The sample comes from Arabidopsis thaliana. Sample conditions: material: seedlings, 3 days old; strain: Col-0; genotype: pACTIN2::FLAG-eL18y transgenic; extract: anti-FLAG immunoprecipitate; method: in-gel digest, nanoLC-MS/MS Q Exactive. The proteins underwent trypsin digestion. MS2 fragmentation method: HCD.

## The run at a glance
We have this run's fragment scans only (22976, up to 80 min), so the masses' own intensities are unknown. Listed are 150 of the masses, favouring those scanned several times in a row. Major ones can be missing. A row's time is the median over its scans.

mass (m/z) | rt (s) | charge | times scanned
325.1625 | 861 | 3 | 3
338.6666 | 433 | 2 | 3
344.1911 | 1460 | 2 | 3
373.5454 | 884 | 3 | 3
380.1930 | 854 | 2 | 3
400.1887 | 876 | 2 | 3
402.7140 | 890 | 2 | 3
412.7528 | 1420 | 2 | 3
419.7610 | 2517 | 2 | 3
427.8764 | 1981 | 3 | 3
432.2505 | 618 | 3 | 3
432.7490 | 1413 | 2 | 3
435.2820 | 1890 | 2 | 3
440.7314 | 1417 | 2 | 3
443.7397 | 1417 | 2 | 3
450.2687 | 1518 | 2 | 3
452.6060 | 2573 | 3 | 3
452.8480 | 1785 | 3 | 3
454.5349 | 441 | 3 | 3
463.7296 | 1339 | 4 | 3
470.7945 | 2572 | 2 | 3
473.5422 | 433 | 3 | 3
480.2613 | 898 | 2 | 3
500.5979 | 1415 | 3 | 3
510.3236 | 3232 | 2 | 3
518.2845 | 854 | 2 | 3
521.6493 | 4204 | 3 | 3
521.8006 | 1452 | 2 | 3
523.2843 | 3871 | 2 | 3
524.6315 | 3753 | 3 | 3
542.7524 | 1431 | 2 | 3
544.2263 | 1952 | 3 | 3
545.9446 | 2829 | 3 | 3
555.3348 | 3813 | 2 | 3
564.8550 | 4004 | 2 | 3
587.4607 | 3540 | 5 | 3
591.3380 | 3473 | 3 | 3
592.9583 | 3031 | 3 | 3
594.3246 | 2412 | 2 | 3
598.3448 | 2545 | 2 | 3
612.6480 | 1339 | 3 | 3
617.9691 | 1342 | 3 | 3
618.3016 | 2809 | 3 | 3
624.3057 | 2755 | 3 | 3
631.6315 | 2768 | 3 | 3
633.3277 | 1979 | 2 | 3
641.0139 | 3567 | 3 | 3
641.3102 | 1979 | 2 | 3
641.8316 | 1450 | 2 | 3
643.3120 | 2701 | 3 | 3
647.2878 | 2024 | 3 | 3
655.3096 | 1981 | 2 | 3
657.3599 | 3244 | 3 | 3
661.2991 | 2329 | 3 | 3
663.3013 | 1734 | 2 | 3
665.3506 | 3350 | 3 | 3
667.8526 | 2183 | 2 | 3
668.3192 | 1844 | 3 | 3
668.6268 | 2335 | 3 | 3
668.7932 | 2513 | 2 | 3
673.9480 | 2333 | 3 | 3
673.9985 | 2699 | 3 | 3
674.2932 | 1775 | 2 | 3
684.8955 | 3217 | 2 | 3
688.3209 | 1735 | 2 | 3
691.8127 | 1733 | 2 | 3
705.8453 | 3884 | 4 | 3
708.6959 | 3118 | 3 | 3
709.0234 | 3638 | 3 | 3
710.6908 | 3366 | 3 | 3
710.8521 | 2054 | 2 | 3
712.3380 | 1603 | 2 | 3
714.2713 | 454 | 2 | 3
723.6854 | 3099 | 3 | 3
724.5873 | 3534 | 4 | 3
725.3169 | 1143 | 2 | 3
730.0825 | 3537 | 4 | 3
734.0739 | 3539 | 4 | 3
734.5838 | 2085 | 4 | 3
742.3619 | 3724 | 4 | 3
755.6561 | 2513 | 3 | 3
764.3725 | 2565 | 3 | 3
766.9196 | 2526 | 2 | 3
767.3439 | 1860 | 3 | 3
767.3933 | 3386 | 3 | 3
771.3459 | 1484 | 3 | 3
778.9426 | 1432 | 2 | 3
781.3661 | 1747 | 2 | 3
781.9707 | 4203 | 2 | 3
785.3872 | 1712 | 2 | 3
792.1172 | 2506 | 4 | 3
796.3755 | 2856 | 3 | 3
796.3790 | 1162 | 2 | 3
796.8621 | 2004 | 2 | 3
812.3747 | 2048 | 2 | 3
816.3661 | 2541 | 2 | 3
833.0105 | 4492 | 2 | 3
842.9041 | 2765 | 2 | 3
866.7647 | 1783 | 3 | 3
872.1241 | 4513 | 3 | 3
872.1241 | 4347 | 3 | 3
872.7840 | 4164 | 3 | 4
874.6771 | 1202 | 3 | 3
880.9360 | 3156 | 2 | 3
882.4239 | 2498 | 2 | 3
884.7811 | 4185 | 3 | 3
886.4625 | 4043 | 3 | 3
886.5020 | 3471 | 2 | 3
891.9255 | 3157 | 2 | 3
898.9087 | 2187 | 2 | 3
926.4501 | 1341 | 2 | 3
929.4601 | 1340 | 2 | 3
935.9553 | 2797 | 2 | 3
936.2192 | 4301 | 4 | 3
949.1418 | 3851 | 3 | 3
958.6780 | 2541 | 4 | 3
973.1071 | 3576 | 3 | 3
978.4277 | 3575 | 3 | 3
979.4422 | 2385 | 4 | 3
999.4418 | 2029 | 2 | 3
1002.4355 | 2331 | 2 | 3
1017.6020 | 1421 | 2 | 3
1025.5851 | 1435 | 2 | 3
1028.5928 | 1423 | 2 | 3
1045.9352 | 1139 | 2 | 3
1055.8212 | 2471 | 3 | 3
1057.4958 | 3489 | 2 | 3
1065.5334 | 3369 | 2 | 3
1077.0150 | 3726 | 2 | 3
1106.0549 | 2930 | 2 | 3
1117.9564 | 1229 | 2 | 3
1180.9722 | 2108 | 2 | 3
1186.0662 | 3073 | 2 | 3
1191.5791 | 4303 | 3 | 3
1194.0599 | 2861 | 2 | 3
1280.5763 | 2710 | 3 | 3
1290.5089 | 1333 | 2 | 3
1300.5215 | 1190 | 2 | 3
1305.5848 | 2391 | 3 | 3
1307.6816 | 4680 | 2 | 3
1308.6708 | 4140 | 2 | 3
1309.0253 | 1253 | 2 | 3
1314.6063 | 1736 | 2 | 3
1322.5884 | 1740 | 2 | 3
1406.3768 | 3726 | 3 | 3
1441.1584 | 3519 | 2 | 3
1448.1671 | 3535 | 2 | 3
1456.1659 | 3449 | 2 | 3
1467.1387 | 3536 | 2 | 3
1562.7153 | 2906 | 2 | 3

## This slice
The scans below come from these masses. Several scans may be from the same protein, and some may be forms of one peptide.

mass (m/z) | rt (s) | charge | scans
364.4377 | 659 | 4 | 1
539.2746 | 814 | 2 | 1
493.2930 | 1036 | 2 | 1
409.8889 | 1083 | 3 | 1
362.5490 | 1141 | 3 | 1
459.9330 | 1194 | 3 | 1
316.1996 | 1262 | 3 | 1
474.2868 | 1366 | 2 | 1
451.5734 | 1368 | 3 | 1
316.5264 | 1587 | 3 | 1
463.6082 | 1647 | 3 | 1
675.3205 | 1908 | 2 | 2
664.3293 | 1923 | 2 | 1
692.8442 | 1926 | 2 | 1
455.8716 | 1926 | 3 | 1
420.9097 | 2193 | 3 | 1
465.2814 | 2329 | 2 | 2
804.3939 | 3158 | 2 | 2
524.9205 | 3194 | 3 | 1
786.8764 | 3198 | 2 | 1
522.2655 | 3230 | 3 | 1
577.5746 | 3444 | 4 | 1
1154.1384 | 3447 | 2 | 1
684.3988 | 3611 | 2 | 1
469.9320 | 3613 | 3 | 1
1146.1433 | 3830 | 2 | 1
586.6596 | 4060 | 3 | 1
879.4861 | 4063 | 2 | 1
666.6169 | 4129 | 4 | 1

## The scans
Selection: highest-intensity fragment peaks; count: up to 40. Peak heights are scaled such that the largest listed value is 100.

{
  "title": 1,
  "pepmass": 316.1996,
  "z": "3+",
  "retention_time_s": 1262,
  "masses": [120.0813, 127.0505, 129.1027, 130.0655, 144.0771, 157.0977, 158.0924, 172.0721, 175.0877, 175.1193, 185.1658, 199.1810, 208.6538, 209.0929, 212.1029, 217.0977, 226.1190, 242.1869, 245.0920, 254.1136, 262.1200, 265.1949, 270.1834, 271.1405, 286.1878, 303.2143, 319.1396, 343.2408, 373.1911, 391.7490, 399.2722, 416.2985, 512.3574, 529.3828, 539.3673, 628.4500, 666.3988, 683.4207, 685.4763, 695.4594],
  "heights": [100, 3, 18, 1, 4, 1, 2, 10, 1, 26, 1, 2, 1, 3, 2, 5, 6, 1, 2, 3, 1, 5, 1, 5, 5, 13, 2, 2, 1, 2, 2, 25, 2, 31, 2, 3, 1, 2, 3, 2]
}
Proposed sequence: FNGVILKR (99%)
Protein: Large ribosomal subunit protein eL18y (RPL18B, P42791)
Annotation: 120.0813 imm F, 529.3828 y4, 175.1193 y1, 416.2985 y3, 129.1027 int GV-CO, 303.2143 y2, 172.0721 int NG, 271.1405 int NGV, 265.1949 y4++, 286.1878 y2-NH3, 144.0771 int NG-CO, 685.4763 y6, 628.4500 y5, 399.2722 y3-NH3, 512.3574 y4-NH3, 343.2408 y6++, 319.1396 b3, 158.0924 y1-NH3, 245.0920 b2-NH3, 391.7490 y7-NH3++, 157.0977 int GV, 262.1200 b2, 242.1869 int LK, 270.1834 int GVI, 208.6538 y3++

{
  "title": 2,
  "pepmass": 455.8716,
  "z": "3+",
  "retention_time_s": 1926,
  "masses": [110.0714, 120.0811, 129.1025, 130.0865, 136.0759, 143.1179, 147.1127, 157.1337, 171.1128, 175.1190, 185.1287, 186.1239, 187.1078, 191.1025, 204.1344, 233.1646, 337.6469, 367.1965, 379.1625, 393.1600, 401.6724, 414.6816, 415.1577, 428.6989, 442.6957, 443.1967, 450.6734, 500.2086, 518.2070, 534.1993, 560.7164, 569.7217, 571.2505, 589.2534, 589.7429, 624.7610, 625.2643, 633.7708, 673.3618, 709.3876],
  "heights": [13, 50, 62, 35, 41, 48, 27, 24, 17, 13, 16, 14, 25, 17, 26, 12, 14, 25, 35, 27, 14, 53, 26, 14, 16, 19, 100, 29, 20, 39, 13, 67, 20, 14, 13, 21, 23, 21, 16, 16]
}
Proposed sequence: VALVNYGEDYGK and a calcium ion in place of two protons (+37.947 Da), position not fixed by the fragments (40%) / something else (60%)
Protein: Large ribosomal subunit protein eL14z (RPL14A, Q9SIM4), if the peptide is right
Annotation: 129.1025 y1-H2O, 143.1179 a2, 136.0759 imm Y, 130.0865 y1-NH3, 147.1127 y1, 204.1344 y2, 367.1965 y3, 187.1078 y2-NH3, 625.2643 y11-H2O++ isotope, 624.7610 y11-H2O++, 633.7708 y11++, 171.1128 b2, 186.1239 y2-H2O, 589.7429 y10-NH3++

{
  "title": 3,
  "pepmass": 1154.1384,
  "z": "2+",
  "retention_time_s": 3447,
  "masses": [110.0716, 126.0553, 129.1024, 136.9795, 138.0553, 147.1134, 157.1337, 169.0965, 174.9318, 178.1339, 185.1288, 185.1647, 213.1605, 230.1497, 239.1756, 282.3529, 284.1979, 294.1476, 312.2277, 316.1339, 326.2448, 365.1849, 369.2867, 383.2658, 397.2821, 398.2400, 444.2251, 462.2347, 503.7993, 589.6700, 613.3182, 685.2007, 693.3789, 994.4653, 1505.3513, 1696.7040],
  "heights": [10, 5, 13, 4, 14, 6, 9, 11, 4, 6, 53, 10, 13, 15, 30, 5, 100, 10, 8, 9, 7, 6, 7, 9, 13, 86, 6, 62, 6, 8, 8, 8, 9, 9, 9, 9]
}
Proposed sequence: IAVLVGTITDDLRVHEIPAM(+15.99)K (90%)
Protein: Large ribosomal subunit protein eL18y (RPL18B, P42791) (or a close relative)
Annotation: 284.1979 b3, 398.2400 y4-CH4SO, 462.2347 y4, 185.1288 b2, 230.1497 y2-CH4SO, 213.1605 int VL, 397.2821 b4, 129.1024 y1-H2O, 169.0965 int PA, 110.0716 imm H, 294.1476 y2, 185.1647 int VL-CO, 316.1339 int PAM(+15.99), 383.2658 int AVLV, 157.1337 a2, 312.2277 int VLV, 369.2867 a4, 444.2251 y4-H2O, 365.1849 y3, 147.1134 y1

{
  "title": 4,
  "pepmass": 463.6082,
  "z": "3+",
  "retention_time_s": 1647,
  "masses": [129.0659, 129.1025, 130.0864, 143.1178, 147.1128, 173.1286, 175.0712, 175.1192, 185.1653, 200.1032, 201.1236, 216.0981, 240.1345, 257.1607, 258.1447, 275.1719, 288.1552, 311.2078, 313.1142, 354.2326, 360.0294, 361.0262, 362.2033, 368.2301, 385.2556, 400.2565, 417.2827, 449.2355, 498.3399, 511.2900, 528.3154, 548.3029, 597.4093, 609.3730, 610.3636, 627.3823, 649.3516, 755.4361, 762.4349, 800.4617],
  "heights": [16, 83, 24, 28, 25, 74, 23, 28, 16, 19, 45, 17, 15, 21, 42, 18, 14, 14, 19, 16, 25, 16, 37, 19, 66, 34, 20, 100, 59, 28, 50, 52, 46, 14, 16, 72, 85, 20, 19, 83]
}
Proposed sequence: KSIAQVLTVSSQK (99%)
Protein: Large ribosomal subunit protein uL29z (RPL35A, Q9SF53) (or a close relative)
Annotation: 449.2355 y4, 649.3516 y6, 129.1025 y1-H2O, 173.1286 int SI-CO, 627.3823 b6, 548.3029 y5, 528.3154 b5, 201.1236 int SI, 258.1447 y2-NH3, 362.2033 y3, 400.2565 b4, 511.2900 b5-NH3, 147.1128 y1, 130.0864 y1-NH3, 175.0712 int SS, 257.1607 y2-H2O, 200.1032 int AQ, 762.4349 y7, 275.1719 y2, 216.0981 int SQ, 288.1552 int TVS, 311.2078 b3-H2O, 609.3730 b6-H2O

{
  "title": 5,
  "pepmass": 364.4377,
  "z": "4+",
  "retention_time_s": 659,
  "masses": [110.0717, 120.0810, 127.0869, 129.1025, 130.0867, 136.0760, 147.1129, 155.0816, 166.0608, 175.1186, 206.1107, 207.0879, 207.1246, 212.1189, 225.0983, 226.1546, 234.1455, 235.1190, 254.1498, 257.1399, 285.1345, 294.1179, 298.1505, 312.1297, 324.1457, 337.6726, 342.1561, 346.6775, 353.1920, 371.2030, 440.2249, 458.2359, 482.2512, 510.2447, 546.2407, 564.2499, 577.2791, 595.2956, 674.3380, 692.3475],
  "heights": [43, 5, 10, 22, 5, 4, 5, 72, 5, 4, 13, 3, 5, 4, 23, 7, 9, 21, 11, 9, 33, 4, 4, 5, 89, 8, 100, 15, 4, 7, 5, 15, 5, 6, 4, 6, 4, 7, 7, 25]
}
Proposed sequence: HFGPAPGVPHSHSK (99%)
Protein: Large ribosomal subunit protein eL18y (RPL18B, P42791)
Annotation: 342.1561 b3, 324.1457 b3-H2O, 155.0816 int GP, 110.0717 imm H, 285.1345 b2, 692.3475 y6, 225.0983 int HS, 129.1025 y1-H2O, 235.1190 int PH, 346.6775 y6++, 458.2359 y4, 254.1498 int PGV, 127.0869 int GP-CO, 234.1455 y2, 257.1399 a2, 337.6726 y6-H2O++, 674.3380 y6-H2O, 371.2030 y3, 595.2956 y5, 510.2447 b5, 147.1129 y1, 312.1297 int SHS, 440.2249 y4-H2O, 207.1246 int PH-CO, 120.0810 imm F, 130.0867 y1-NH3, 482.2512 a5, 298.1505 y5++, 546.2407 int PHSHS, 294.1179 int SHS-H2O, 353.1920 y3-H2O, 577.2791 y5-H2O, 207.0879 int HS-H2O

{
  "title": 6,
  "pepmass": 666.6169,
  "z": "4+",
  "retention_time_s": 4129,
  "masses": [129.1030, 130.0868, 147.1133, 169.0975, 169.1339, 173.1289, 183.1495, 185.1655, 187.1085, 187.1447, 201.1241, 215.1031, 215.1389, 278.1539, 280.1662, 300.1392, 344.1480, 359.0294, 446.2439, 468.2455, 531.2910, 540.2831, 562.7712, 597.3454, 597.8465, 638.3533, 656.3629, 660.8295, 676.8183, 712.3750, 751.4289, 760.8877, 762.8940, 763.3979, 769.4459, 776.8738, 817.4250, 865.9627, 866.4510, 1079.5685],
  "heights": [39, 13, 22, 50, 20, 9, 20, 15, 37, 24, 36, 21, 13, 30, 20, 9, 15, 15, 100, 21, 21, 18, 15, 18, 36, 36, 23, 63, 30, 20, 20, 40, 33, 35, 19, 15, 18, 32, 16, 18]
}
Proposed sequence: EDKIAVLVGTITDDLRVHEIPAMK (90%)
Protein: Large ribosomal subunit protein eL18y (RPL18B, P42791)
Annotation: 446.2439 y4, 129.1030 y1-H2O, 638.3533 b6-H2O, 763.3979 y13++ isotope, 762.8940 y13++, 278.1539 y2, 656.3629 b6, 147.1133 y1, 468.2455 b4-H2O, 751.4289 b7-H2O, 280.1662 y5++, 712.3750 y12++, 769.4459 b7, 597.3454 y10++, 344.1480 int DDL, 130.0868 y1-NH3, 300.1392 int PAM

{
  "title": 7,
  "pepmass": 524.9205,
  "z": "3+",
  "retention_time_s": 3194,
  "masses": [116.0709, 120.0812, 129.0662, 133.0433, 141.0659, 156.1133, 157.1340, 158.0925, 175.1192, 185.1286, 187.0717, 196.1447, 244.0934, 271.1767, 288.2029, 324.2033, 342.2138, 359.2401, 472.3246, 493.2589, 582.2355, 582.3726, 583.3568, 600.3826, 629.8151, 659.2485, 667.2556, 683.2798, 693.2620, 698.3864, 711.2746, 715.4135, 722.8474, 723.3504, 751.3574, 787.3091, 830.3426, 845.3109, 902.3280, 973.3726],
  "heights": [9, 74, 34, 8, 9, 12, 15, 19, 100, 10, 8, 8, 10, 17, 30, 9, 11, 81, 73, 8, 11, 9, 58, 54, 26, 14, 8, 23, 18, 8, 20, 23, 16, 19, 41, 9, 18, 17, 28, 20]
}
Proposed sequence: no confident match

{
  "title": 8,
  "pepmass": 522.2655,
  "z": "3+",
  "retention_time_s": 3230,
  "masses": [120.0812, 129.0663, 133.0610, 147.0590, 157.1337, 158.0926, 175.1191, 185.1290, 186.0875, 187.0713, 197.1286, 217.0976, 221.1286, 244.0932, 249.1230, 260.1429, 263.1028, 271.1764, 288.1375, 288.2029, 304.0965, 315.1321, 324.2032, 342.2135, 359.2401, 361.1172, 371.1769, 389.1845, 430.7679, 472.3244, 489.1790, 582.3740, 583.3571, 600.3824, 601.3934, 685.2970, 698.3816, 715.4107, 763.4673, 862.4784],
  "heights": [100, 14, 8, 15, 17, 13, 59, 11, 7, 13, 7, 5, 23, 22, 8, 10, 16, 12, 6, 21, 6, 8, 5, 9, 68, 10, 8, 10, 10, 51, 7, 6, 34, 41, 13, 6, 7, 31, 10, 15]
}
Proposed sequence: AGGEC(+71.04)LTFDQLALR (90%)
Protein: Large ribosomal subunit protein eL18y (RPL18B, P42791) (or a close relative)
Annotation: 120.0812 imm F, 359.2401 y3, 175.1191 y1, 472.3244 y4, 600.3824 y5, 583.3571 y5-NH3, 715.4107 y6, 221.1286 int TF-CO, 244.0932 int DQ, 288.2029 y2, 157.1337 int LA-CO, 263.1028 int FD, 862.4784 y7, 129.0663 b2, 187.0713 int GE, 158.0926 a3, 271.1764 y2-NH3, 185.1290 int LA, 260.1429 int C(+71.04)L-CO, 389.1845 int C(+71.04)LT, 361.1172 int GEC(+71.04), 342.2135 y3-NH3, 249.1230 int TF, 371.1769 int C(+71.04)LT-H2O, 315.1321 b4, 489.1790 b5, 698.3816 y6-NH3, 186.0875 b3, 685.2970 b7-H2O, 288.1375 int C(+71.04)L, 304.0965 int EC(+71.04)

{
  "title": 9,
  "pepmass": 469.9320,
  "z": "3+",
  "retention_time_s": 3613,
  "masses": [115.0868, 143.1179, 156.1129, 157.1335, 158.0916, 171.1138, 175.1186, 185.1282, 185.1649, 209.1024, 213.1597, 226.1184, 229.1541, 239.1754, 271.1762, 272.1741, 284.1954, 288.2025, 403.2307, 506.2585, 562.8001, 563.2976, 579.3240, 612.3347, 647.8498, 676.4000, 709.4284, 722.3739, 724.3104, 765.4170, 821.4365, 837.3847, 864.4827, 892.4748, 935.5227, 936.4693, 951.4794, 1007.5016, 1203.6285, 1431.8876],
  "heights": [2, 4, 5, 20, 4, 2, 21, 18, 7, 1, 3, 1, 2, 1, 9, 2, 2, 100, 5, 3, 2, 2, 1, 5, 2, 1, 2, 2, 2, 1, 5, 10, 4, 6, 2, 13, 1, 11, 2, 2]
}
Proposed sequence: IAVLVGTITDDLR with a sodium ion in place of a proton (+21.982 Da); the site is not settled (90%)
Protein: Large ribosomal subunit protein eL18y (RPL18B, P42791) (or a close relative)
Annotation: 288.2025 y2, 175.1186 y1, 157.1335 a2, 185.1282 b2, 271.1762 y2-NH3, 185.1649 int VL-CO, 612.3347 y11++, 403.2307 y3, 143.1179 int AV-CO, 158.0916 y1-NH3, 213.1597 int VL, 506.2585 y9++, 171.1138 int AV, 284.1954 b3, 647.8498 y12++, 563.2976 y10++ isotope, 562.8001 y10++

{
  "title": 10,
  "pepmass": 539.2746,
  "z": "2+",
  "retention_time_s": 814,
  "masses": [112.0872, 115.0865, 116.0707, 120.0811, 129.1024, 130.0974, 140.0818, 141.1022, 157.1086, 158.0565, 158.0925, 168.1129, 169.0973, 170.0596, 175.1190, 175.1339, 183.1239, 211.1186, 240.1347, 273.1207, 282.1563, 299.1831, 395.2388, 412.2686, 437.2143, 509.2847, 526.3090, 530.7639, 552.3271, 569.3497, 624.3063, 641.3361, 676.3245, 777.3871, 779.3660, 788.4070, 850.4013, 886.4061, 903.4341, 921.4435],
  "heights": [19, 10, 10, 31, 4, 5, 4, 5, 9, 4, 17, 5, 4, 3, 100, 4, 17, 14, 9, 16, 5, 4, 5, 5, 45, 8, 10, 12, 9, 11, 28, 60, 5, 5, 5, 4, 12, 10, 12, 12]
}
Proposed sequence: RAALNDFDR (99%)
Protein: Large ribosomal subunit protein eL14z (RPL14A, Q9SIM4)
Annotation: 175.1190 y1, 641.3361 b6, 437.2143 y3, 120.0811 imm F, 624.3063 b6-NH3, 112.0872 imm R-NH3, 158.0925 y1-NH3, 273.1207 y2-NH3, 211.1186 b2-NH3, 903.4341 b8, 530.7639 precursor-NH3++, 921.4435 y8, 850.4013 y7, 886.4061 b8-NH3, 526.3090 b5, 157.1086 y1-H2O, 509.2847 b5-NH3, 395.2388 b4-NH3, 779.3660 y6, 282.1563 b3-NH3, 412.2686 b4, 299.1831 b3, 788.4070 b7

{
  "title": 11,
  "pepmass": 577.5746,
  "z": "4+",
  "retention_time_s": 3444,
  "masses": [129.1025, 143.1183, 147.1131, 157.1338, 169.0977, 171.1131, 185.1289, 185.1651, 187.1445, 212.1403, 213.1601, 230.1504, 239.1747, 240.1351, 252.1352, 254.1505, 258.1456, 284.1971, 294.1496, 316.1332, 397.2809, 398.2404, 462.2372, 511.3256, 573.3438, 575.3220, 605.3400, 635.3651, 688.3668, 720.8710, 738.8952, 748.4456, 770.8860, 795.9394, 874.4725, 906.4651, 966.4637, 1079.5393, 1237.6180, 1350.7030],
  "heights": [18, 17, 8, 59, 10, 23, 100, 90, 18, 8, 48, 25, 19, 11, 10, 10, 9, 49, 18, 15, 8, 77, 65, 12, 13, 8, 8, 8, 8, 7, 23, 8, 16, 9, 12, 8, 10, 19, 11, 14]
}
Same neutral mass as scan 3, in a different charge state and at about the same time. The peaks in common include scan 3's b2, b3, b4, y1, y2 and y4.
Proposed sequence: IAVLVGTITDDLRVHEIPAM(+15.99)K (99%)
Protein: Large ribosomal subunit protein eL18y (RPL18B, P42791) (or a close relative)
Annotation: 185.1289 b2, 398.2404 y4-CH4SO, 462.2372 y4, 157.1338 a2, 284.1971 b3, 230.1504 y2-CH4SO, 738.8952 y13-CH4SO++, 129.1025 y1-H2O, 294.1496 y2, 770.8860 y13++, 316.1332 int PAM(+15.99), 573.3438 y10-CH4SO++, 511.3256 y5-CH4SO, 874.4725 y16-CH4SO++, 240.1351 int VGT-H2O, 258.1456 int VGT, 575.3220 y5, 605.3400 y10++, 397.2809 b4, 147.1131 y1, 906.4651 y16++

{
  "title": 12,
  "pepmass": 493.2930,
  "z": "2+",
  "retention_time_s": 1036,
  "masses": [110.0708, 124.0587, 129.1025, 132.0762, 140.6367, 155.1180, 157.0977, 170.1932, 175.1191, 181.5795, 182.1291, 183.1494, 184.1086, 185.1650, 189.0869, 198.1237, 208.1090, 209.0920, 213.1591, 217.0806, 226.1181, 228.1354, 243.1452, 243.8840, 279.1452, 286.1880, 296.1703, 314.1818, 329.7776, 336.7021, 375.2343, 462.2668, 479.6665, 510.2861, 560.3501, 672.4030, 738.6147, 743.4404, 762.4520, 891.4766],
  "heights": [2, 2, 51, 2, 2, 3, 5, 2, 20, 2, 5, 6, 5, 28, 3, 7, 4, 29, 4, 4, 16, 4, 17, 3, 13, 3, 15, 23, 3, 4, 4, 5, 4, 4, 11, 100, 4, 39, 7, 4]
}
Proposed sequence: NKAPLSLSR (99%)
Protein: Large ribosomal subunit protein eL18y (RPL18B, P42791) (or a close relative)
Annotation: 672.4030 y6, 743.4404 y7, 314.1818 b3, 175.1191 y1, 243.1452 b2, 226.1181 b2-NH3, 296.1703 b3-H2O, 462.2668 y4, 336.7021 y6++, 375.2343 y3, 286.1880 a3

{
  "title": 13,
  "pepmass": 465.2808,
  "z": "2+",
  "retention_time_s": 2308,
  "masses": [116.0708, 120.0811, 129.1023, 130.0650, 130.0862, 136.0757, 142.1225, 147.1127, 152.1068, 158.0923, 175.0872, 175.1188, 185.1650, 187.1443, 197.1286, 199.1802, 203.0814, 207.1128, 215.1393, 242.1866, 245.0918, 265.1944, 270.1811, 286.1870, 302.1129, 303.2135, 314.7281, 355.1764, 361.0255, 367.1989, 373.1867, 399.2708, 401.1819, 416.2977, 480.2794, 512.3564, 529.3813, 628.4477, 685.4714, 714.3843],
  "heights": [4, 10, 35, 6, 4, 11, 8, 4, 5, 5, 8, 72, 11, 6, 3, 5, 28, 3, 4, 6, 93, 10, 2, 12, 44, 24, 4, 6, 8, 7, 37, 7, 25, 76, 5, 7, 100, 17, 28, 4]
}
Against scan 1, the neutral mass is about 17.03 Da lighter. Recurring here: that scan's y1, y2, y3, y4, y4++, y5 and y6. Moved by the same mass: that scan's b2 to 245.0918, b3 to 302.1129.
Proposed sequence: FN(-17.03)GVILKR (75%) / something else (25%)
Protein: Large ribosomal subunit protein eL18y (RPL18B, P42791), if the peptide is right
Annotation: 529.3813 y4, 245.0918 b2, 416.2977 y3, 175.1188 y1, 302.1129 b3, 373.1867 a4, 685.4714 y6, 401.1819 b4, 303.2135 y2, 628.4477 y5, 286.1870 y2-NH3, 265.1944 y4++, 120.0811 imm F, 367.1989 int N(-17.03)GVI, 399.2708 y3-NH3, 512.3564 y4-NH3, 242.1866 int LK, 158.0923 y1-NH3, 314.7281 y5++, 270.1811 int GVI

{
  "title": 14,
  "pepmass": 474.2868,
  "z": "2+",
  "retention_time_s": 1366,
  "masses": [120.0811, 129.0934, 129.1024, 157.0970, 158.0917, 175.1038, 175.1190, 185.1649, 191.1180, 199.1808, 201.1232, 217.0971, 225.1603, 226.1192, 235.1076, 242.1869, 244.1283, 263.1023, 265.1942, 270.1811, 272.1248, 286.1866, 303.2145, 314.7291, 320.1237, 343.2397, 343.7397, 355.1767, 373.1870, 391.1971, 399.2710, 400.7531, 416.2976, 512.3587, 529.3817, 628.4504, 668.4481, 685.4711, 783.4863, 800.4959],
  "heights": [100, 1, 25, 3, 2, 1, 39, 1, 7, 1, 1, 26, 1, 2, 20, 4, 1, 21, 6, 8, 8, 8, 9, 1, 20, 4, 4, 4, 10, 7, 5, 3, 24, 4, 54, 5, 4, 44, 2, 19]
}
Compared with scan 1, the neutral mass is about 0.98 Da heavier. The peaks in common include that scan's y1, y2, y3, y4, y4++, y5, y6 and y6++. Shifted by that mass: scan 1's b2 to 263.1023, b3 to 320.1237.
Proposed sequence: FN(+0.98)GVILKR (99%)
Protein: Large ribosomal subunit protein eL18y (RPL18B, P42791)
Annotation: 120.0811 imm F, 529.3817 y4, 685.4711 y6, 175.1190 y1, 129.1024 int GV-CO, 416.2976 y3, 263.1023 b2, 320.1237 b3, 235.1076 a2, 800.4959 y7, 303.2145 y2, 286.1866 y2-NH3, 272.1248 int N(+0.98)GV, 270.1811 int GVI, 265.1942 y4++, 628.4504 y5, 399.2710 y3-NH3, 242.1869 int LK, 343.2397 y6++, 512.3587 y4-NH3, 668.4481 y6-NH3, 157.0970 int GV, 400.7531 y7++, 158.0917 y1-NH3, 314.7291 y5++

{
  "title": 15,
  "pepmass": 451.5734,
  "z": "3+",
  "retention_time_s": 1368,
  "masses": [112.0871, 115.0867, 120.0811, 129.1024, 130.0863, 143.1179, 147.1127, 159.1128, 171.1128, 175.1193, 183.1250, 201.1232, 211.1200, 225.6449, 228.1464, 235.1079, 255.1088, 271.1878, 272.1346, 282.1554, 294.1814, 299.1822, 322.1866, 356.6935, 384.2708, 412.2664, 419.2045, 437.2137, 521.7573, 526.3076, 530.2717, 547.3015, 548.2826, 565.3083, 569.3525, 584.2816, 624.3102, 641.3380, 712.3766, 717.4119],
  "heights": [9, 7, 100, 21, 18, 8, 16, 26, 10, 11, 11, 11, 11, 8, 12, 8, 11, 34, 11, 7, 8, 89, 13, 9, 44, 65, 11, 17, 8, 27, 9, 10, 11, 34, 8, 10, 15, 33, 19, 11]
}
Against scan 10, this peptide measures about 275.16 Da heavier. The peaks in common include scan 10's b3, b4, b5 and b6. Moved by the same mass: scan 10's y3 to 712.3766 (y5 here).
Proposed sequence: RAALNDFDRFK (99%)
Protein: Large ribosomal subunit protein eL14z (RPL14A, Q9SIM4)
Annotation: 120.0811 imm F, 299.1822 b3, 412.2664 b4, 384.2708 a4, 271.1878 a3, 565.3083 y4, 641.3380 b6, 526.3076 b5, 129.1024 y1-H2O, 712.3766 y5, 130.0863 y1-NH3, 147.1127 y1, 624.3102 b6-NH3, 228.1464 b2, 211.1200 b2-NH3, 548.2826 y4-NH3, 272.1346 int DR, 419.2045 int FDR, 547.3015 y4-H2O, 112.0871 imm R-NH3, 530.2717 b9++, 356.6935 y5++, 521.7573 b9-NH3++, 225.6449 y3++, 294.1814 y2, 282.1554 b3-NH3

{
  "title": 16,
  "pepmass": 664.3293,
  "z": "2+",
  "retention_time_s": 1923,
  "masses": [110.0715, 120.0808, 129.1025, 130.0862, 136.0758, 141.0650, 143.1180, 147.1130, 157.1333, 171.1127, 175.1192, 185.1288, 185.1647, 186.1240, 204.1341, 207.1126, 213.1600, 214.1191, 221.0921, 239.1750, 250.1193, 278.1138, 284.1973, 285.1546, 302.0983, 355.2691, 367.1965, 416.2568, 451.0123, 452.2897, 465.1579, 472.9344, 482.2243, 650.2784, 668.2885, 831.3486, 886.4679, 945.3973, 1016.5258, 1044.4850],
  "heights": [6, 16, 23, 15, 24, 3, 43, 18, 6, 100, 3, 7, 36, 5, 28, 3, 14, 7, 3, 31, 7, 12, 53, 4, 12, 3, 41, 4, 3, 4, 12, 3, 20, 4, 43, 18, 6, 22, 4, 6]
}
Proposed sequence: VALVNYGEDYGK (99%)
Protein: Large ribosomal subunit protein eL14z (RPL14A, Q9SIM4)
Annotation: 171.1127 b2, 284.1973 b3, 668.2885 y6, 143.1180 a2, 367.1965 y3, 185.1647 int LV-CO, 204.1341 y2, 136.0758 imm Y, 129.1025 y1-H2O, 945.3973 y8, 482.2243 y4, 831.3486 y7, 147.1130 y1, 130.0862 y1-NH3, 213.1600 int LV, 465.1579 int YGED, 278.1138 int NY, 302.0983 int GED, 214.1191 int VN, 250.1193 int NY-CO, 185.1288 int AL, 157.1333 int AL-CO, 186.1240 y2-H2O, 650.2784 y6-H2O, 221.0921 int YG

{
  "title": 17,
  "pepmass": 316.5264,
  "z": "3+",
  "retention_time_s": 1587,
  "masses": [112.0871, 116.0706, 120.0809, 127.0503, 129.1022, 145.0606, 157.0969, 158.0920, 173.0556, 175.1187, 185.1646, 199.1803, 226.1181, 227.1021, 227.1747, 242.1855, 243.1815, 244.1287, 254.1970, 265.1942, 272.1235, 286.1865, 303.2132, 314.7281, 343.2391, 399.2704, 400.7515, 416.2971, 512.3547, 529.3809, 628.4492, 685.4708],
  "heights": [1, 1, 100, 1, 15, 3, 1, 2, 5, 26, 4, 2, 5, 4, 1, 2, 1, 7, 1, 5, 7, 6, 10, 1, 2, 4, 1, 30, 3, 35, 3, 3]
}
Same neutral mass as scan 14, in a different charge state, but 4 min later. The peaks in common include that scan's y3, y4, y4++, y5, y5++, y6, y6++ and y7++.
Proposed sequence: FN(+0.98)GVILKR (99%)
Protein: Large ribosomal subunit protein eL18y (RPL18B, P42791)
Annotation: 120.0809 imm F, 529.3809 y4, 416.2971 y3, 175.1187 y1, 129.1022 int GV-CO, 303.2132 y2, 272.1235 int N(+0.98)GV, 286.1865 y2-NH3, 173.0556 int N(+0.98)G, 265.1942 y4++, 399.2704 y3-NH3, 145.0606 int N(+0.98)G-CO, 685.4708 y6, 628.4492 y5, 512.3547 y4-NH3, 199.1803 int IL-CO, 343.2391 y6++, 242.1855 int LK, 158.0920 y1-NH3, 314.7281 y5++, 112.0871 imm R-NH3, 157.0969 int GV, 227.1747 int IL, 400.7515 y7++

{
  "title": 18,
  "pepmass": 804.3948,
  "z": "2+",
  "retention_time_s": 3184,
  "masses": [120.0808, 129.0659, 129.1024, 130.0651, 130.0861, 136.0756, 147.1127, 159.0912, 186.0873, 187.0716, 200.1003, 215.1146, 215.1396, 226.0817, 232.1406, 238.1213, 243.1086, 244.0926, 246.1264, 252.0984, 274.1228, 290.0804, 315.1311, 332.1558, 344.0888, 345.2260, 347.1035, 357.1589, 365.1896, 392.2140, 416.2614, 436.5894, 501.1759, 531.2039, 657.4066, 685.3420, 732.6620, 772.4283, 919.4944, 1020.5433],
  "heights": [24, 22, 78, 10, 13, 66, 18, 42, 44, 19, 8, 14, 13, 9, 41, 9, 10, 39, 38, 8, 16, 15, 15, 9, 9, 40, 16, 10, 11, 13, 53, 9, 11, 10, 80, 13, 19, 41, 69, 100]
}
Proposed sequence: no peptide assigned

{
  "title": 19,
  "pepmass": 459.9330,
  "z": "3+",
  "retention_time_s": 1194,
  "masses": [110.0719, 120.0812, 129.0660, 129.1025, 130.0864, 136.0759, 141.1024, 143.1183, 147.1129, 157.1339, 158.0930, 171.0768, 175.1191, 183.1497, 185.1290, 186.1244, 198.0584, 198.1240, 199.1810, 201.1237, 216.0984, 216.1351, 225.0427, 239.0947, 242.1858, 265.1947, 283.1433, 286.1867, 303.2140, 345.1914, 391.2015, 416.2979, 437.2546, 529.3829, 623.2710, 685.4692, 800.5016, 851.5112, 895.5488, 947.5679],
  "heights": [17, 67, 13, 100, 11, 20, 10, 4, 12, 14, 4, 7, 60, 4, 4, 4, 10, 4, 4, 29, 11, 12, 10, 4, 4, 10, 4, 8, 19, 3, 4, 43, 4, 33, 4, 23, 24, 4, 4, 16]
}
Against scan 14, this peptide measures about 430.22 Da heavier. Shared peaks include scan 14's y1, y2, y3, y4, y4++, y6 and y7.
Proposed sequence: TNSKFN(+0.98)GVILKR (99%)
Protein: Large ribosomal subunit protein eL18y (RPL18B, P42791)
Annotation: 120.0812 imm F, 175.1191 y1, 416.2979 y3, 529.3829 y4, 800.5016 y7, 685.4692 y6, 303.2140 y2, 947.5679 y8, 216.1351 int SK, 216.0984 b2, 265.1947 y4++, 286.1867 y2-NH3, 242.1858 int LK, 198.1240 int SK-H2O, 158.0930 y1-NH3

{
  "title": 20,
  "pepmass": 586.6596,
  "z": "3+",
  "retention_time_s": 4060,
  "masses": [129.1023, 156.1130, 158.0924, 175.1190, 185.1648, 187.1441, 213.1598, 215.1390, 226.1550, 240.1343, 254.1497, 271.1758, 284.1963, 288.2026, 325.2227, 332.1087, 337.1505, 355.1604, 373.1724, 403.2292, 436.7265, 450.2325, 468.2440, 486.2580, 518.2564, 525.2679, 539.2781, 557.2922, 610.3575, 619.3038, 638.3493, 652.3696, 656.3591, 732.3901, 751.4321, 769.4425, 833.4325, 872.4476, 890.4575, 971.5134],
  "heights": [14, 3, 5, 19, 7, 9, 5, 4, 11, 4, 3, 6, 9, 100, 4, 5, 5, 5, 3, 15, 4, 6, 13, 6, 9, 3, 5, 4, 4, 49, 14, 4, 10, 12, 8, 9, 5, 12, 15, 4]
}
Relative to scan 9, this peptide measures about 350.18 Da heavier. Recurring here: that scan's y1, y2 and y3.
Proposed sequence: EDKIAVLVGTITDDLR (99%)
Protein: Large ribosomal subunit protein eL18y (RPL18B, P42791)
Annotation: 288.2026 y2, 619.3038 y5, 175.1190 y1, 403.2292 y3, 890.4575 y8, 638.3493 b6-H2O, 468.2440 b4-H2O, 872.4476 y8-H2O, 732.3901 y6, 656.3591 b6, 769.4425 b7, 518.2564 y4, 284.1963 int IAV, 187.1441 int TI-CO, 751.4321 b7-H2O, 185.1648 int VL-CO, 486.2580 b4, 271.1758 y2-NH3, 332.1087 int TDD, 158.0924 y1-NH3, 833.4325 y7, 539.2781 b5-H2O, 355.1604 b3-H2O, 213.1598 int VL, 557.2922 b5, 971.5134 y9-H2O, 215.1390 int TI, 436.7265 y8-H2O++, 373.1724 b3

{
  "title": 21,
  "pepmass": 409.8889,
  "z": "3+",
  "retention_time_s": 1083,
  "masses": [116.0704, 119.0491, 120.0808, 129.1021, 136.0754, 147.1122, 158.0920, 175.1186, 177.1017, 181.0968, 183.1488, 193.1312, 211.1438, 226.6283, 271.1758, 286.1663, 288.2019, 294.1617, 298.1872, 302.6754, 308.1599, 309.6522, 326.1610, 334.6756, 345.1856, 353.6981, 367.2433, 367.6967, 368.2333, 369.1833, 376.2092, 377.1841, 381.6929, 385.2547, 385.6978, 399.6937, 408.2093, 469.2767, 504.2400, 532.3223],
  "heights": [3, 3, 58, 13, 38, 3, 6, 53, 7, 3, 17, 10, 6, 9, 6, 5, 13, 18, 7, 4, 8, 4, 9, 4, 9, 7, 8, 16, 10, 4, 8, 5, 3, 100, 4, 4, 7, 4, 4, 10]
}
Proposed sequence: KKEM(+15.99)YFPIR (98%)
Protein: Large ribosomal subunit protein uL29z (RPL35A, Q9SF53) (or a close relative)
Annotation: 385.2547 y3, 120.0808 imm F, 175.1186 y1, 136.0754 imm Y, 183.1488 int PI-CO, 129.1021 b2++, 288.2019 y2, 532.3223 y4, 193.1312 y3++, 367.2433 y3-H2O, 211.1438 int PI, 271.1758 y2-NH3, 158.0920 y1-NH3, 469.2767 b4-CH4SO

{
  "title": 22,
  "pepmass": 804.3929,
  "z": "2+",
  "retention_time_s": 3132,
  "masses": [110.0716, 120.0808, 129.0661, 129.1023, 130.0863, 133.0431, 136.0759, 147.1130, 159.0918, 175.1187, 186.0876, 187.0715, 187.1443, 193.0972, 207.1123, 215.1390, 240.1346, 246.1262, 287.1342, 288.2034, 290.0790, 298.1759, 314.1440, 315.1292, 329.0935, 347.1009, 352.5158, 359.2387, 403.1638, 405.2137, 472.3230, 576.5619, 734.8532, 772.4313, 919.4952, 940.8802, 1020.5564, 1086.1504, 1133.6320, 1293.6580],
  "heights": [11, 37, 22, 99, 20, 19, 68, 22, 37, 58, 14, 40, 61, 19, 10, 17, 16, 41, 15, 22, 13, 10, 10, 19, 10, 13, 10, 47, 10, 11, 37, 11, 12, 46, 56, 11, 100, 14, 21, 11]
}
Against scan 8, the neutral mass is about 43.00 Da heavier. Shared peaks include scan 8's b2, b3, b4, y1, y2, y3 and y4.
Proposed sequence: AGGEC(+57.02)LTFD(+57.02)QLALR (75%) / something else (25%)
Protein: Large ribosomal subunit protein eL18y (RPL18B, P42791) (or a close relative), if the peptide is right
Annotation: 1020.5564 y8, 187.1443 int LT-CO, 175.1187 y1, 919.4952 y7, 359.2387 y3, 772.4313 y6, 187.0715 int GE, 120.0808 imm F, 472.3230 y4, 129.0661 b2, 288.2034 y2, 1133.6320 y9, 133.0431 imm C(cam), 315.1292 b4, 215.1390 int LT, 287.1342 a4, 186.0876 b3, 347.1009 int GEC(+57.02), 290.0790 int EC(+57.02), 1293.6580 y10, 329.0935 int GEC(+57.02)-H2O, 403.1638 int EC(+57.02)L

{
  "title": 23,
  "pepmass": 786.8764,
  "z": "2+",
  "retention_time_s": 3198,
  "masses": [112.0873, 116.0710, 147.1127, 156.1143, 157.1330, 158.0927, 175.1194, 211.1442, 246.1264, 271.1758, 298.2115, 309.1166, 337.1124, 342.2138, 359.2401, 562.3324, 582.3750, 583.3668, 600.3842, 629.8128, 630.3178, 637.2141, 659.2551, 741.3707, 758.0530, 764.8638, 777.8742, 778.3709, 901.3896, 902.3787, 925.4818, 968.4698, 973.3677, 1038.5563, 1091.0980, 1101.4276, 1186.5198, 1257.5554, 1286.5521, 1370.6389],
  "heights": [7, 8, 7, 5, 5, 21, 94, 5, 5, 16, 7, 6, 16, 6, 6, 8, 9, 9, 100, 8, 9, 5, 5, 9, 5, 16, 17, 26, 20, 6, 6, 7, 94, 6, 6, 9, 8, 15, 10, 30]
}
Proposed sequence: AGGEC(+57.02)LTFDQLALR and a sodium ion in place of a proton (+21.982 Da), position not fixed by the fragments (40%) / something else (60%)
Protein: Large ribosomal subunit protein eL18y (RPL18B, P42791) (or a close relative), if the peptide is right
Annotation: 600.3842 y5, 973.3677 b9, 175.1194 y1, 1370.6389 y11-NH3, 778.3709 precursor-NH3++, 158.0927 a3, 777.8742 precursor-H2O++, 271.1758 y2-NH3, 337.1124 b4, 1101.4276 b10, 112.0873 imm R-NH3, 298.2115 int LAL, 309.1166 a4, 342.2138 y3-NH3, 359.2401 y3

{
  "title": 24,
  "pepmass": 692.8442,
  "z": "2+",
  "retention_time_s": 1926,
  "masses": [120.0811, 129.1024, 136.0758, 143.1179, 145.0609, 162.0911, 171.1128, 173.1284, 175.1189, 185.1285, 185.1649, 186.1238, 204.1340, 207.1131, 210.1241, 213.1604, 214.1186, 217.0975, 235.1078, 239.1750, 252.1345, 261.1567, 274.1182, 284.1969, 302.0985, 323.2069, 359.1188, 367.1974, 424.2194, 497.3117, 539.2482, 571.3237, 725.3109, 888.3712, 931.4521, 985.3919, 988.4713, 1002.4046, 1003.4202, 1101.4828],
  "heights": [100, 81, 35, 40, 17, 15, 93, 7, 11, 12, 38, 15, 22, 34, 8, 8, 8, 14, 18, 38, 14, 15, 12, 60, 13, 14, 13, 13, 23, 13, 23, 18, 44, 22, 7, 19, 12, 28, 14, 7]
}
Proposed sequence: VALVNYGED(+57.02)YGK (35%) / something else (65%)
Protein: Large ribosomal subunit protein eL14z (RPL14A, Q9SIM4), if the peptide is right
Annotation: 171.1128 b2, 129.1024 y1-H2O, 284.1969 b3, 725.3109 y6, 143.1179 a2, 185.1649 int LV-CO, 136.0758 imm Y, 539.2482 y4, 888.3712 y7, 204.1340 y2, 985.3919 y8-NH3, 186.1238 y2-H2O, 359.1188 int GED(+57.02), 367.1974 y3, 497.3117 b5, 302.0985 int ED(+57.02), 185.1285 int AL, 214.1186 int VN, 213.1604 int LV, 1101.4828 y9

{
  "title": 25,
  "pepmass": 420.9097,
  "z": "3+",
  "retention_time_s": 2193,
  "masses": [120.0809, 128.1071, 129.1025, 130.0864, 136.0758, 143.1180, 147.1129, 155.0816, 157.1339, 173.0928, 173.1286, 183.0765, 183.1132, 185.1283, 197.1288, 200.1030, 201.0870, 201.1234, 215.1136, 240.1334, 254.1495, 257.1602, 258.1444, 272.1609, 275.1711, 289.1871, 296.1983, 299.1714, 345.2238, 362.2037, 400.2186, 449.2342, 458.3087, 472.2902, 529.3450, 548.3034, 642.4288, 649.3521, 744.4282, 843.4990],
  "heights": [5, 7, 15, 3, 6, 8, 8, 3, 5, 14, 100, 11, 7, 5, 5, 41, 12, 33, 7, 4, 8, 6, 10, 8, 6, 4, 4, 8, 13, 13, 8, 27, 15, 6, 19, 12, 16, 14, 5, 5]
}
Compared with scan 4, this peptide measures about 128.10 Da lighter. Recurring here: scan 4's y1, y2, y3, y4, y5 and y6. Shifted by that mass: scan 4's b4 to 272.1609 (b3 here), b5 to 400.2186 (b4 here).
Proposed sequence: SIAQVLTVSSQK (99%)
Protein: Large ribosomal subunit protein uL29z (RPL35A, Q9SF53) (or a close relative)
Annotation: 173.1286 a2, 200.1030 int AQ, 201.1234 b2, 449.2342 y4, 129.1025 y1-H2O, 173.0928 y3-NH3++, 649.3521 y6, 362.2037 y3, 548.3034 y5, 258.1444 y2-NH3, 400.2186 b4, 299.1714 int AQV, 254.1495 b3-H2O, 147.1129 y1, 272.1609 b3, 183.1132 b2-H2O, 257.1602 y2-H2O, 275.1711 y2, 185.1283 int IA, 843.4990 y8-H2O, 744.4282 y7-H2O, 157.1339 int IA-CO, 130.0864 y1-NH3

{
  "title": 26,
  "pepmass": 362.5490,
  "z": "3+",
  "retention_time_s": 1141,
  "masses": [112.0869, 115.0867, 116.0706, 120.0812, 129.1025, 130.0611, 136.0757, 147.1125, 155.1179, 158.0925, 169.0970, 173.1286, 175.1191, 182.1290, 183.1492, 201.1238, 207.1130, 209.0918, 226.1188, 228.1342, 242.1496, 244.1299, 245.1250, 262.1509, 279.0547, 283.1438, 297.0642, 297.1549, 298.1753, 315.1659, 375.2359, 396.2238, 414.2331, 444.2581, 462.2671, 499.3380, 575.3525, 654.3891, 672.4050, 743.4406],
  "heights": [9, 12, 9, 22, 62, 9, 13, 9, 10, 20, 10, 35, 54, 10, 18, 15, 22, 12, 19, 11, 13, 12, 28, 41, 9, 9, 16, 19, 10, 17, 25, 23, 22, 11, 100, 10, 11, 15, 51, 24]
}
Relative to scan 12, the neutral mass is about 100.05 Da heavier. The peaks in common include that scan's y1, y3, y4, y6 and y7. Shifted by that mass: that scan's b3 to 414.2331 (b4 here).
Proposed sequence: VN(+0.98)KAPLSLSR (95%)
Protein: Large ribosomal subunit protein eL18y (RPL18B, P42791) (or a close relative)
Annotation: 462.2671 y4, 175.1191 y1, 672.4050 y6, 262.1509 y2, 173.1286 int LS-CO, 245.1250 y2-NH3, 375.2359 y3, 743.4406 y7, 396.2238 b4-H2O, 414.2331 b4, 158.0925 y1-NH3, 315.1659 int N(+0.98)KA, 201.1238 int LS, 654.3891 y6-H2O, 244.1299 int N(+0.98)K, 575.3525 y5, 444.2581 y4-H2O, 169.0970 int AP, 298.1753 int PLS, 112.0869 imm R-NH3

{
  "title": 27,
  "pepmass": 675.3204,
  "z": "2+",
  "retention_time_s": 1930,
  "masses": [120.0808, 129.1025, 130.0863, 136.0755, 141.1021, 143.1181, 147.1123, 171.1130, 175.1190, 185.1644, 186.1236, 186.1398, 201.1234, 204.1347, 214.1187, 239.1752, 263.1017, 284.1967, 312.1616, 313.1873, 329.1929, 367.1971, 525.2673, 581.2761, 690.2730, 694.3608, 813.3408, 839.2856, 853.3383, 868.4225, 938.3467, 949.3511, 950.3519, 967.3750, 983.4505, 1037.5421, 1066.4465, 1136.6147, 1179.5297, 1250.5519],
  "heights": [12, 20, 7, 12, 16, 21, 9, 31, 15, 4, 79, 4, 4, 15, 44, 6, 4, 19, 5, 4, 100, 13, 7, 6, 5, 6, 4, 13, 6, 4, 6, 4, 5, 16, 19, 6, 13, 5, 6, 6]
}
Relative to scan 16, this peptide measures about 21.98 Da heavier. The peaks in common include scan 16's b2, b3, y1, y2 and y3. Shifted by that mass: scan 16's y6 to 690.2730, y7 to 853.3383, y8 to 967.3750.
Proposed sequence: VALVNYGEDYGK plus a sodium ion in place of a proton (+21.982 Da), site not determined (90%)
Protein: Large ribosomal subunit protein eL14z (RPL14A, Q9SIM4)
Annotation: 186.1236 y2-H2O, 171.1130 b2, 143.1181 a2, 129.1025 y1-H2O, 983.4505 b9, 284.1967 b3, 967.3750 y8, 204.1347 y2, 367.1971 y3, 1066.4465 y9, 136.0755 imm Y, 147.1123 y1, 130.0863 y1-NH3, 853.3383 y7, 1179.5297 y10, 1250.5519 y11, 690.2730 y6, 950.3519 y8-NH3, 868.4225 b8

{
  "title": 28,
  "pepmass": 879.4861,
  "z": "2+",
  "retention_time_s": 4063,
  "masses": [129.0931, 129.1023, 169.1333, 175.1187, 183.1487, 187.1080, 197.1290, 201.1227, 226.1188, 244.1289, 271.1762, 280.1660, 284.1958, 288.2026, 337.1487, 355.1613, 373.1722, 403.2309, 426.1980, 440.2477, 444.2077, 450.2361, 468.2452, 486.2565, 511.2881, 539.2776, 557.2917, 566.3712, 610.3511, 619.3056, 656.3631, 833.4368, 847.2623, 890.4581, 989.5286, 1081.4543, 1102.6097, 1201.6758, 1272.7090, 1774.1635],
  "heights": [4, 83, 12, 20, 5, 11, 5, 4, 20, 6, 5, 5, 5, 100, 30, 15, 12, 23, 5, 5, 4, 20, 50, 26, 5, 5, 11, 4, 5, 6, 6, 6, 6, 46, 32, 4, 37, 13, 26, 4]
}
The same neutral mass as scan 20, in a different charge state and at about the same time. Recurring here: scan 20's b5, b6, y1, y2, y3, y5, y7 and y8.
Proposed sequence: EDKIAVLVGTITDDLR (99%)
Protein: Large ribosomal subunit protein eL18y (RPL18B, P42791)
Annotation: 288.2026 y2, 468.2452 b4-H2O, 890.4581 y8, 1102.6097 y10, 989.5286 y9, 1272.7090 y12, 486.2565 b4, 403.2309 y3, 175.1187 y1, 355.1613 b3-H2O, 1201.6758 y11, 373.1722 b3, 557.2917 b5, 619.3056 y5, 656.3631 b6, 833.4368 y7, 244.1289 int DK, 271.1762 y2-NH3, 284.1958 int IAV, 539.2776 b5-H2O

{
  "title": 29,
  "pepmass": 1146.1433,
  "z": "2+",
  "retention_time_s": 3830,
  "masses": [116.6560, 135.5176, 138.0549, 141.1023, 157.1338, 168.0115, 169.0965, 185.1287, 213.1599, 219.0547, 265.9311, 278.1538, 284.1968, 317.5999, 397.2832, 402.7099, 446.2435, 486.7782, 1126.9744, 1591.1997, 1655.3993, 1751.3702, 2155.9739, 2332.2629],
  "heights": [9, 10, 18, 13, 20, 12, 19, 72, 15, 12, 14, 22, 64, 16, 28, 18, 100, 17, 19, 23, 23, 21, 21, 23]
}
Relative to scan 3, the neutral mass is about 15.99 Da lighter. The peaks in common include that scan's b2, b3 and b4. Moved by the same mass: that scan's y2 to 278.1538, y4 to 446.2435.
Proposed sequence: IAVLVGTITDDLRVHEIPAMK (90%)
Protein: Large ribosomal subunit protein eL18y (RPL18B, P42791) (or a close relative)
Annotation: 446.2435 y4, 185.1287 b2, 284.1968 b3, 397.2832 b4, 278.1538 y2, 157.1338 a2, 169.0965 int PA, 213.1599 int VL, 141.1023 int PA-CO

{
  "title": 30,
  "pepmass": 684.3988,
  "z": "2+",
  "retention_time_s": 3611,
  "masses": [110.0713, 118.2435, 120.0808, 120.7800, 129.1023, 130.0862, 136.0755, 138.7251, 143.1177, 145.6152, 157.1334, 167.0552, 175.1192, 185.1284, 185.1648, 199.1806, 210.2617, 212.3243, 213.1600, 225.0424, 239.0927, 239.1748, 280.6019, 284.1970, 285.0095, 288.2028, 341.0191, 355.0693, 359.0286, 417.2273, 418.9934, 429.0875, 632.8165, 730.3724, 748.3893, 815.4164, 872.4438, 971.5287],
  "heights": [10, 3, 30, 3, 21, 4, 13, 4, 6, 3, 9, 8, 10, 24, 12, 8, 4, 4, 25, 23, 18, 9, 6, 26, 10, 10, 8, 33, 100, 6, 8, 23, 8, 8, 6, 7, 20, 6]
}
Proposed sequence: IAVLVGTIT(-18.01)DDLR (25%) / IAVLVGT(-18.01)ITDDLR (25%) / IAVLVGTITD(-18.01)DLR (20%) / IAVLVGTITDD(-18.01)LR (20%)
The fragments leave the site open.
Protein: Large ribosomal subunit protein eL18y (RPL18B, P42791) (or a close relative)
Annotation (best match): 284.1970 b3, 185.1284 b2, 872.4438 y8, 175.1192 y1, 288.2028 y2, 157.1334 a2

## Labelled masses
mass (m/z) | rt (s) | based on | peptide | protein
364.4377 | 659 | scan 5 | HFGPAPGVPHSHSK | RPL18B
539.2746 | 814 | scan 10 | RAALNDFDR | RPL14A
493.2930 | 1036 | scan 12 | NKAPLSLSR | RPL18B (or a close relative)
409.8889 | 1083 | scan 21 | KKEM(+15.99)YFPIR | RPL35A (or a close relative)
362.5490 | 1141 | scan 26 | VN(+0.98)KAPLSLSR | RPL18B (or a close relative)
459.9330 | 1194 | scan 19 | TNSKFN(+0.98)GVILKR | RPL18B
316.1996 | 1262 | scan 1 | FNGVILKR | RPL18B
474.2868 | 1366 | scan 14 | FN(+0.98)GVILKR | RPL18B
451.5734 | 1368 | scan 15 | RAALNDFDRFK | RPL14A
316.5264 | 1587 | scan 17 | FN(+0.98)GVILKR | RPL18B
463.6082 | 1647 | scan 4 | KSIAQVLTVSSQK | RPL35A (or a close relative)
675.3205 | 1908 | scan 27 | VALVNYGEDYGK and a sodium ion in place of a proton (+21.982 Da), position not fixed by the fragments | RPL14A
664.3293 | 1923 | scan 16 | VALVNYGEDYGK | RPL14A
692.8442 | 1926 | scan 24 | VALVNYGED(+57.02)YGK (only a guess) | RPL14A, if the peptide is right
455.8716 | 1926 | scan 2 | VALVNYGEDYGK, carrying a calcium ion in place of two protons (+37.947 Da) at an undetermined site (only a guess) | RPL14A, if the peptide is right
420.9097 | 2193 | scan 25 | SIAQVLTVSSQK | RPL35A (or a close relative)
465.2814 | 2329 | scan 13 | FN(-17.03)GVILKR (uncertain) | RPL18B, if the peptide is right
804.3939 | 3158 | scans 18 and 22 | AGGEC(+57.02)LTFD(+57.02)QLALR (uncertain) | RPL18B (or a close relative), if the peptide is right
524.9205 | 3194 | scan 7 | not assigned | -
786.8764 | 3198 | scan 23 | AGGEC(+57.02)LTFDQLALR, carrying a sodium ion in place of a proton (+21.982 Da) at an undetermined site (only a guess) | RPL18B (or a close relative), if the peptide is right
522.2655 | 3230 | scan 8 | AGGEC(+71.04)LTFDQLALR | RPL18B (or a close relative)
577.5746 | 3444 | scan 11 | IAVLVGTITDDLRVHEIPAM(+15.99)K | RPL18B (or a close relative)
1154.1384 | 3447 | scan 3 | IAVLVGTITDDLRVHEIPAM(+15.99)K | RPL18B (or a close relative)
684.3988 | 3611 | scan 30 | IAVLVGTIT(-18.01)DDLR (site uncertain) | RPL18B (or a close relative)
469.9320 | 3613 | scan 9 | IAVLVGTITDDLR and a sodium ion in place of a proton (+21.982 Da), position not fixed by the fragments | RPL18B (or a close relative)
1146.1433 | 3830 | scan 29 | IAVLVGTITDDLRVHEIPAMK | RPL18B (or a close relative)
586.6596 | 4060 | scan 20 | EDKIAVLVGTITDDLR | RPL18B
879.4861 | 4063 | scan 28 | EDKIAVLVGTITDDLR | RPL18B
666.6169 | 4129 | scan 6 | EDKIAVLVGTITDDLRVHEIPAMK | RPL18B

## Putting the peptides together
- Scans 1, 3, 5, 6, 8, 9, 11, 12, 14, 17, 19, 20, 26, 28, 29 and 30: 10 peptides of Large ribosomal subunit protein eL18y (RPL18B, P42791). These scans cover residues 40-51, 57-66, 75-98, 115-128 and 150-163 of its 187 residues. 5 of the peptides could also come from a close relative. Scans 13, 22 and 23 may belong here too.
- Scans 4, 21 and 25: 3 peptides of Large ribosomal subunit protein uL29z (RPL35A, Q9SF53). These scans cover residues 52-64 and 109-117 of its 123 residues. Each could also come from a close relative.
- Scans 10, 15, 16 and 27: 3 peptides of Large ribosomal subunit protein eL14z (RPL14A, Q9SIM4). These scans cover residues 12-23 and 99-109 of its 134 residues. Scans 2 and 24 may belong here too.